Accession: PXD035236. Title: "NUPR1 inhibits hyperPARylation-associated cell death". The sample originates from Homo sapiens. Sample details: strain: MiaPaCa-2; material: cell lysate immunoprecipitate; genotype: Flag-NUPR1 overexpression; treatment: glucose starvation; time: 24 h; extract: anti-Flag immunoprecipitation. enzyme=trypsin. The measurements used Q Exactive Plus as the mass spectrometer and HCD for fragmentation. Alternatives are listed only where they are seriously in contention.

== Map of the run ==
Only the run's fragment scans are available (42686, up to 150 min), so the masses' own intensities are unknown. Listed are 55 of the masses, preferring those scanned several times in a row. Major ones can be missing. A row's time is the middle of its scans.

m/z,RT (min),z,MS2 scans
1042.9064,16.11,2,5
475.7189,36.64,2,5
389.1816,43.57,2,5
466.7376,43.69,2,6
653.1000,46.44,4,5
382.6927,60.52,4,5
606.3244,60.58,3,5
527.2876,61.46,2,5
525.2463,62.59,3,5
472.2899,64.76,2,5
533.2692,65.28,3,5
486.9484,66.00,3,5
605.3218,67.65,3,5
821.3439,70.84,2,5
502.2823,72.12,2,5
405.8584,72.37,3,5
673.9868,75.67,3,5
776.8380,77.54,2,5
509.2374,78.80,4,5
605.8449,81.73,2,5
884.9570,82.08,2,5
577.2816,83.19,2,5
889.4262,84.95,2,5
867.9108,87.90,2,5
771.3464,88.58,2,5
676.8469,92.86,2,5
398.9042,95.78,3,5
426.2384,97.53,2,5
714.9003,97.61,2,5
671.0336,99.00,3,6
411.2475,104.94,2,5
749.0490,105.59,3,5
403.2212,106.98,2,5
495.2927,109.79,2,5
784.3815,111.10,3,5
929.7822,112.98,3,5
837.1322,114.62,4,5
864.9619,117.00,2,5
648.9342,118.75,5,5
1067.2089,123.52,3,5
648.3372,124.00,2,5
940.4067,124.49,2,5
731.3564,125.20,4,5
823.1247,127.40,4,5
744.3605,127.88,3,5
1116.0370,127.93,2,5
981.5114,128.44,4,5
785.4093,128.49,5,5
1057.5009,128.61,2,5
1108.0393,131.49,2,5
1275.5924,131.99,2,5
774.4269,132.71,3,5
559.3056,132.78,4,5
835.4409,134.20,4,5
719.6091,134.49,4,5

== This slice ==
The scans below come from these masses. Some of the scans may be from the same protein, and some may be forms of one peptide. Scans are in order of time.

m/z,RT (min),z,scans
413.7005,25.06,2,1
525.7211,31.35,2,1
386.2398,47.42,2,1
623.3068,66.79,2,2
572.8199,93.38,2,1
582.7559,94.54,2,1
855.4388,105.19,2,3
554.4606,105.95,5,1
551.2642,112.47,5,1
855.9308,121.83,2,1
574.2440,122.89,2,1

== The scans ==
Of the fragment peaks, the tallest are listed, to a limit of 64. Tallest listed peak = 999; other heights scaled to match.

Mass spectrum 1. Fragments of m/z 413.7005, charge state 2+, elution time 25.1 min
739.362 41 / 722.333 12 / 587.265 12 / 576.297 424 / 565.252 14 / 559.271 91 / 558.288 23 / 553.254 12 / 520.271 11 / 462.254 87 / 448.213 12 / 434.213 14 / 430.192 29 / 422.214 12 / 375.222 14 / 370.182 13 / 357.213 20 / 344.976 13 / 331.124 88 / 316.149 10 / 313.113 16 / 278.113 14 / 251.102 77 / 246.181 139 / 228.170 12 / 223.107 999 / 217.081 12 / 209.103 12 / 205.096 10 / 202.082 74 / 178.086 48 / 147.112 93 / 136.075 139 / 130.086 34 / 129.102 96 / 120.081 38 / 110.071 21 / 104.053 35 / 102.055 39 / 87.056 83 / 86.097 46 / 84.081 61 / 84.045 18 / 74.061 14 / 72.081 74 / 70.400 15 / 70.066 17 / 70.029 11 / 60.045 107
Putative peptide: SYNSEVK (99%)
Peak annotations:
60.045	a1+
72.081	immonium V
84.045	immonium E-H2O
84.081	immonium K-NH3
87.056	immonium N
102.055	immonium E
129.102	y1-H2O+
130.086	y1-NH3+
136.075	immonium Y
147.112	y1+
202.082	internal-NS
217.081	internal-SE
223.107	a2+
228.170	y2-H2O+
246.181	y2+
251.102	b2+
278.113	internal-YN
313.113	internal-NSE-H2O
316.149	internal-SEV
331.124	internal-NSE
357.213	y3-H2O+
370.182	y6++
375.222	y3+
430.192	internal-NSEV
462.254	y4+
558.288	y5-H2O+
559.271	y5-NH3+
576.297	y5+
722.333	y6-NH3+
739.362	y6+

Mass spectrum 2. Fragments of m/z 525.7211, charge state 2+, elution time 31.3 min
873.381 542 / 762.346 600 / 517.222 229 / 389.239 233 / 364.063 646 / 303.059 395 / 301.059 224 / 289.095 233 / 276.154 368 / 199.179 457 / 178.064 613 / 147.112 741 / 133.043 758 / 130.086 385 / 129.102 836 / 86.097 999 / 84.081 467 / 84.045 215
Putative peptide: C[Carbamidomethyl]QDEELEK (90%)
Peak annotations:
84.045	immonium E-H2O
84.081	immonium K-NH3
86.097	immonium L/I
129.102	y1-H2O+
130.086	y1-NH3+
133.043	a1+
147.112	y1+
276.154	y2+
289.095	b2+
389.239	y3+
762.346	y6+
873.381	y7-NH3+

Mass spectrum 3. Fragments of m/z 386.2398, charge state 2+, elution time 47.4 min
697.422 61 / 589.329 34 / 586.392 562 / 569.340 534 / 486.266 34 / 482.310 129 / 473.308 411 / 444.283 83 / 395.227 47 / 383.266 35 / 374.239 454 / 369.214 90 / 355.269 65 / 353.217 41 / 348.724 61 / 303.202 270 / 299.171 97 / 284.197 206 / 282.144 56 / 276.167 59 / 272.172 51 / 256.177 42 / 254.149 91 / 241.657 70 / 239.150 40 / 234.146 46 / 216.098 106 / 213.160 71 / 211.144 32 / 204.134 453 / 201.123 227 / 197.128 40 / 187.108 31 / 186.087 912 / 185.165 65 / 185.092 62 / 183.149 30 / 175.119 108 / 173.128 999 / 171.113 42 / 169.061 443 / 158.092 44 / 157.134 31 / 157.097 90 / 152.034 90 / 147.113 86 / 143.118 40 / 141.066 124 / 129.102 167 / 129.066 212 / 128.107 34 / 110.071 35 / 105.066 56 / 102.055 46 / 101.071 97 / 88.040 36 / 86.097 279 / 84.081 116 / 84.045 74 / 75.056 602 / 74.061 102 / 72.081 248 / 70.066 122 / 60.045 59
Putative peptide: GQLVAVGK (99%)
Peak annotations:
72.081	immonium V
84.045	immonium Q-NH3
84.081	immonium K-NH3
86.097	immonium L/I
101.071	immonium Q
129.102	y1-H2O+
143.118	internal-VA-CO
147.113	y1+
157.097	internal-VG
158.092	a2+
169.061	b2-NH3+
171.113	internal-VA
185.165	internal-LV-CO
186.087	b2+
187.108	y2-NH3+
204.134	y2+
213.160	internal-LV
282.144	b3-NH3+
284.197	internal-LVA
299.171	b3+
303.202	y3+
374.239	y4+
383.266	internal-LVAV
473.308	y5+
586.392	y6+
697.422	y7-NH3+

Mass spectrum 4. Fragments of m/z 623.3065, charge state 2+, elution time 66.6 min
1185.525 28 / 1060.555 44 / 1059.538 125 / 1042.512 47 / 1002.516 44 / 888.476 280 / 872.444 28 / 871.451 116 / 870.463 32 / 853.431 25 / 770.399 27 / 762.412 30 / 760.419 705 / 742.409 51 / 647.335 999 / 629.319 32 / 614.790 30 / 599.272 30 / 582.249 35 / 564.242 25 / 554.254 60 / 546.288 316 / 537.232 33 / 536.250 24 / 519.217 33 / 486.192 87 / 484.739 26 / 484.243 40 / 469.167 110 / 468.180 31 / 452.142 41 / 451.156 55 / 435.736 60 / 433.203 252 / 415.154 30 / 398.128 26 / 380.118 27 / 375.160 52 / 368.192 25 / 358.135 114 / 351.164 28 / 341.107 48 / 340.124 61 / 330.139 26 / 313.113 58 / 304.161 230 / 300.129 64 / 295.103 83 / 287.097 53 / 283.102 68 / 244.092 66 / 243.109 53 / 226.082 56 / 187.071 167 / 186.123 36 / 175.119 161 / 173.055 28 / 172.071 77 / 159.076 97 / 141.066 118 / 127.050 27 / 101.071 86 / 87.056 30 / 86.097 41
Putative peptide: ADGNQLTLEER (99%)
Peak annotations:
86.097	immonium L/I
87.056	immonium N
101.071	immonium Q
159.076	a2+
172.071	internal-GN
173.055	internal-DG
175.119	y1+
187.071	b2+
226.082	b3-H2O+
243.109	internal-NQ
244.092	b3+
287.097	internal-DGN
300.129	internal-GNQ
304.161	y2+
330.139	a4+
340.124	b4-H2O+
341.107	b4-NH3+
358.135	b4+
415.154	internal-DGNQ
433.203	y3+
435.736	y7-H2O++
468.180	b5-H2O+
469.167	b5-NH3+
486.192	b5+
546.288	y4+
582.249	b6-NH3+
599.272	b6+
614.790	prec-NH3++
629.319	y5-H2O+
647.335	y5+
742.409	y6-H2O+
760.419	y6+
870.463	y7-H2O+
871.451	y7-NH3+
888.476	y7+
1002.516	y8+
1042.512	y9-NH3+
1059.538	y9+

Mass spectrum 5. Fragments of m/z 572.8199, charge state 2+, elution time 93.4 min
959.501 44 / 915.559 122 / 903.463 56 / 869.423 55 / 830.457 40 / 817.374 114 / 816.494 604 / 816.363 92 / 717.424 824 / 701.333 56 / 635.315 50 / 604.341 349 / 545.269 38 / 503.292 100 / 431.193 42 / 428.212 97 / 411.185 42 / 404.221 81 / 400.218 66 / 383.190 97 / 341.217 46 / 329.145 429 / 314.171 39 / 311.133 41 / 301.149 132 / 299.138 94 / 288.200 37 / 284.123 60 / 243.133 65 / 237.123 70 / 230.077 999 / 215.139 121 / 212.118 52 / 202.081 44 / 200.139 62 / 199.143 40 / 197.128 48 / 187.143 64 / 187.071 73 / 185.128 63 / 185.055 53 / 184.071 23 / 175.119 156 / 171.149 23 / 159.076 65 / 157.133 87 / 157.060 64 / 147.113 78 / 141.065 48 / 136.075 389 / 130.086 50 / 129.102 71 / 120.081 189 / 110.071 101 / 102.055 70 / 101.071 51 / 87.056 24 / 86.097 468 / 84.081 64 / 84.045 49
Putative peptide: NN[Deamidated]VVITVTQR (80%); alternatively N[Deamidated]NVVITVTQR (15%)
Too few site-determining ions to place the modification firmly.
Peak annotations, assuming the first:
84.045	immonium Q-NH3
86.097	immonium L/I
87.056	a1+
101.071	immonium Q
171.149	internal-VV-CO
175.119	y1+
187.143	internal-IT-CO
197.128	internal-IT-H2O
199.143	internal-VV
202.081	a2+
215.139	internal-IT
230.077	b2+
301.149	a3+
311.133	b3-H2O+
314.171	internal-N[Deamidated]VV
329.145	b3+
400.218	a4+
404.221	y3+
411.185	b4-NH3+
428.212	b4+
503.292	y4+
604.341	y5+
717.424	y6+
816.494	y7+
915.559	y8+

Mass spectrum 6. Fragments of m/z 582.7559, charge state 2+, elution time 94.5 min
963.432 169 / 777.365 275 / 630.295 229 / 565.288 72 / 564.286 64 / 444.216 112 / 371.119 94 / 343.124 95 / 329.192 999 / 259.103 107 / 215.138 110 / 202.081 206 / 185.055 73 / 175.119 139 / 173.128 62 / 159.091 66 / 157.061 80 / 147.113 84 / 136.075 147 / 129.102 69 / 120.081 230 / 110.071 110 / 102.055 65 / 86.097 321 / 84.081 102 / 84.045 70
Putative peptide: SNGEFWDPGR (99%)
Peak annotations:
84.045	immonium E-H2O
102.055	immonium E
120.081	immonium F
159.091	immonium W
175.119	y1+
185.055	b2-NH3+
202.081	b2+
259.103	b3+
329.192	y3+
371.119	b4-NH3+
444.216	y4+
630.295	y5+
777.365	y6+
963.432	y8+

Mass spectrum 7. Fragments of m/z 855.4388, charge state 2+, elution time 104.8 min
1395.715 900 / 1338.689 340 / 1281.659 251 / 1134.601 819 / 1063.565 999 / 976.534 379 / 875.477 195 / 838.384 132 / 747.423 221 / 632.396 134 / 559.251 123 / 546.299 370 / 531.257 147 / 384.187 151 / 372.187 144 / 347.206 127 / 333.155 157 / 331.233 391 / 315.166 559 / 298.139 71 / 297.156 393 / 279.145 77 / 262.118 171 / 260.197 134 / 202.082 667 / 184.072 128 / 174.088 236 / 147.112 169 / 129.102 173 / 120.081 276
Putative peptide: NSLGGFASTQDTTVALK (99%)
Peak annotations:
120.081	immonium F
129.102	y1-H2O+
147.112	y1+
174.088	a2+
184.072	b2-H2O+
202.082	b2+
260.197	y2+
262.118	internal-GGF
297.156	b3-H2O+
298.139	b3-NH3+
315.166	b3+
331.233	y3+
333.155	internal-GGFA
372.187	b4+
559.251	b6-NH3+
632.396	y6+
747.423	y7+
875.477	y8+
976.534	y9+
1063.565	y10+
1134.601	y11+
1281.659	y12+
1338.689	y13+
1395.715	y14+

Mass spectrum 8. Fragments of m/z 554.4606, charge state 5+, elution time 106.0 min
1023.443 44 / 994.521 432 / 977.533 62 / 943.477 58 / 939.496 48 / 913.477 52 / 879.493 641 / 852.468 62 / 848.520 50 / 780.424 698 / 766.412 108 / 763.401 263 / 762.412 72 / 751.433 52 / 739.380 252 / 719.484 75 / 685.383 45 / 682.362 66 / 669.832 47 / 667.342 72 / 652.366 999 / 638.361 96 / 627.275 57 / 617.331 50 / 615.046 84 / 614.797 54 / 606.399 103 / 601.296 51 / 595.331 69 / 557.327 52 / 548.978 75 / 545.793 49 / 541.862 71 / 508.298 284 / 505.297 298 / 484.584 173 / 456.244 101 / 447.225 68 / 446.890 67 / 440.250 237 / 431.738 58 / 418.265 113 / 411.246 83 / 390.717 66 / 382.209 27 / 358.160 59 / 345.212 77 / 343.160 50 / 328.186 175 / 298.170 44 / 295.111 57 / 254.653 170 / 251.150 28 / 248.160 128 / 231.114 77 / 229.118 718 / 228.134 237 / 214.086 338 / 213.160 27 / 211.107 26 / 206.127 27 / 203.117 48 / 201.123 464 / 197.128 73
Putative peptide: FM[Oxidation]EENEGHIVDIHDFSLGSSPHVR (90%)
Peak annotations:
206.127	y3++
231.114	b2-CH4SO+
254.653	y4++
295.111	b2+
298.170	y5++
411.246	y3+
446.890	y12+++
447.225	y12+++ isotope
484.584	y13+++
508.298	y4+
595.331	y5+
601.296	y11++
669.832	y12++
682.362	y6+
739.380	y7+
852.468	y8+
939.496	y9+
Likely also present: KVESLQEEIAFLKK (3+), giving b5+ 557.327, y5+ 606.399, b6+ 685.383, y6+ 719.484, y7+ 848.520, b8+ 943.477

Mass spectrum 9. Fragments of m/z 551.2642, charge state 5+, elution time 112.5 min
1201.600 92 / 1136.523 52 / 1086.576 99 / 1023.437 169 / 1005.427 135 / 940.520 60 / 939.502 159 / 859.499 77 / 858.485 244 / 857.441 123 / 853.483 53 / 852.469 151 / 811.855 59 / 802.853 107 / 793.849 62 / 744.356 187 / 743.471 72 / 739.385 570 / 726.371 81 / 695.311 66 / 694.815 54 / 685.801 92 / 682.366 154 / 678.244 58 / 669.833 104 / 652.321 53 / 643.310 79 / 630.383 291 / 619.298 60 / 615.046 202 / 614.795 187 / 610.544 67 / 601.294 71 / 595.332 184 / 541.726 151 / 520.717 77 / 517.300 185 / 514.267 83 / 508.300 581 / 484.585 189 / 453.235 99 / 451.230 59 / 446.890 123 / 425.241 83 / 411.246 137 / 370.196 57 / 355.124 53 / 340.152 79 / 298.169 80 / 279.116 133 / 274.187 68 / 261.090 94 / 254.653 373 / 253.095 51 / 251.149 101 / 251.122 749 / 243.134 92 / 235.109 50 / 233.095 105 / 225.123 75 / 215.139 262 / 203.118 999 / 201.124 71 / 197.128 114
Against scan 8, the neutral mass is about 15.98 Da lighter. The peaks in common include that scan's y5++, y6+, y7+, y8+, y9+, y12++, y12+++ and y13+++.
Putative peptide: FMEENEGHIVDIHDFSLGSSPHVR (90%)
Peak annotations:
201.124	internal-SL
233.095	internal-ME-CO
235.109	internal-FS
251.122	a2+
251.149	internal-HI
253.095	internal-HD
254.653	y4++
261.090	internal-ME
274.187	y2+
279.116	b2+
298.169	y5++
370.196	y7++
411.246	y3+
446.890	y12+++
484.585	y13+++
508.300	y4+
595.332	y5+
669.833	y12++
682.366	y6+
726.371	y13++
739.385	y7+
852.469	y8+
939.502	y9+
1086.576	y10+
1201.600	y11+

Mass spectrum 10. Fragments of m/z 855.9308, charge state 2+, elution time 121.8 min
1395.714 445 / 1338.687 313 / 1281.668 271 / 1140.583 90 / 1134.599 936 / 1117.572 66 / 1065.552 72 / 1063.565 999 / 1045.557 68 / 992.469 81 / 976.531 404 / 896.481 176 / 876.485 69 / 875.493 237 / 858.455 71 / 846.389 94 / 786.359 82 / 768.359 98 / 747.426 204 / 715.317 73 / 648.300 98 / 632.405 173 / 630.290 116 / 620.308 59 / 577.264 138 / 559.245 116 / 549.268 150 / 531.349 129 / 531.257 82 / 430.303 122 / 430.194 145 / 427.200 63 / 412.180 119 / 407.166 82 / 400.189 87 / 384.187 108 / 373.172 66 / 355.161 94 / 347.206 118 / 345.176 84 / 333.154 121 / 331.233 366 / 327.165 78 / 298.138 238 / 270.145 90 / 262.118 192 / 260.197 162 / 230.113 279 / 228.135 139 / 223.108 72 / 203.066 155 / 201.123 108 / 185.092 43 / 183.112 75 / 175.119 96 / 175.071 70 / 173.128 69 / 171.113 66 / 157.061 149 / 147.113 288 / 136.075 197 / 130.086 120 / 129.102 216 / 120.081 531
Compared with scan 7, the neutral mass is about 0.98 Da heavier. Recurring here: scan 7's y7+, y8+, y9+, y10+, y11+, y12+, y13+ and y14+. Shifted by that mass: scan 7's b2+ to 203.066, b4+ to 373.172.
Putative peptide: N[Deamidated]SLGGFASTQDTTVALK (99%)
Peak annotations:
120.081	immonium F
129.102	y1-H2O+
130.086	y1-NH3+
147.113	y1+
171.113	internal-LG
173.128	internal-SL-CO
175.071	a2+
183.112	internal-SL-H2O
201.123	internal-SL
203.066	b2+
228.135	internal-LGG
230.113	internal-TQ
260.197	y2+
262.118	internal-GGF
298.138	b3-H2O+
331.233	y3+
333.154	internal-GGFA
345.176	a4+
355.161	b4-H2O+
373.172	b4+
412.180	b5-H2O+
430.194	b5+
430.303	y4+
531.349	y5+
549.268	a6+
577.264	b6+
620.308	a7+
630.290	b7-H2O+
632.405	y6+
648.300	b7+
747.426	y7+
858.455	y8-NH3+
875.493	y8+
976.531	y9+
1045.557	y10-H2O+
1063.565	y10+
1117.572	y11-NH3+
1134.599	y11+
1281.668	y12+
1338.687	y13+
1395.714	y14+

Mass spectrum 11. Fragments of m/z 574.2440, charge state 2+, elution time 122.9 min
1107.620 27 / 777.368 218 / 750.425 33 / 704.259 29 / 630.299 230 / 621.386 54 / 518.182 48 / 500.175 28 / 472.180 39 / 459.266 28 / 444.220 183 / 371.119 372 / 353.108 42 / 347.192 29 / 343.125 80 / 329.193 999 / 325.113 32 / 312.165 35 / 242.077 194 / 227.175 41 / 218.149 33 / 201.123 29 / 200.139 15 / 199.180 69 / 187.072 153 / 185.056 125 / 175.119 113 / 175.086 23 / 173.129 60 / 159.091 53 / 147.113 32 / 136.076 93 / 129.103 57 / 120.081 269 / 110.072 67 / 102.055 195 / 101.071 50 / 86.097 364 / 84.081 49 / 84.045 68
Relative to scan 6, the neutral mass is about 17.02 Da lighter. Recurring here: scan 6's y1+, y3+, y4+, y5+ and y6+. Shifted by that mass: scan 6's b2+ to 185.056, b3+ to 242.077.
Putative peptide: SN[Ammonia-loss]GEFWDPGR (75%)
Peak annotations:
84.045	immonium E-H2O
102.055	immonium E
120.081	immonium F
159.091	immonium W
175.119	y1+
185.056	b2+
187.072	internal-GE
242.077	b3+
312.165	y3-NH3+
329.193	y3+
343.125	a4+
353.108	b4-H2O+
371.119	b4+
444.220	y4+
500.175	b5-H2O+
630.299	y5+
777.368	y6+

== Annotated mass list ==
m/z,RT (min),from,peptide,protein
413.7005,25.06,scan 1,SYNSEVK,CD109
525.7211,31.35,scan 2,C[Carbamidomethyl]QDEELEK,KIF4A (or a close relative)
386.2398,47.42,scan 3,GQLVAVGK,CD109
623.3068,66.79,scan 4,ADGNQLTLEER,CD109
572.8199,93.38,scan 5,NN[Deamidated]VVITVTQR (site uncertain),CD109
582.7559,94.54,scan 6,SNGEFWDPGR,CD109
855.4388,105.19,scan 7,NSLGGFASTQDTTVALK,CD109
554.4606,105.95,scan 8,FM[Oxidation]EENEGHIVDIHDFSLGSSPHVR,CD109
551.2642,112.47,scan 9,FMEENEGHIVDIHDFSLGSSPHVR,CD109
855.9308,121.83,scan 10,N[Deamidated]SLGGFASTQDTTVALK,CD109
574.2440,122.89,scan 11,SN[Ammonia-loss]GEFWDPGR (uncertain),"CD109, if the peptide is right"

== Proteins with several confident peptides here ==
- Scans 1, 3, 4, 5, 6, 7, 8, 9 and 10: 7 peptides of CD109 antigen (CD109, Q6YHK3). These scans cover residues 375-385, 387-396, 504-511, 664-687, 1023-1032, 1173-1189 and 1394-1400 of its 1445 residues. Scan 11 may belong here too.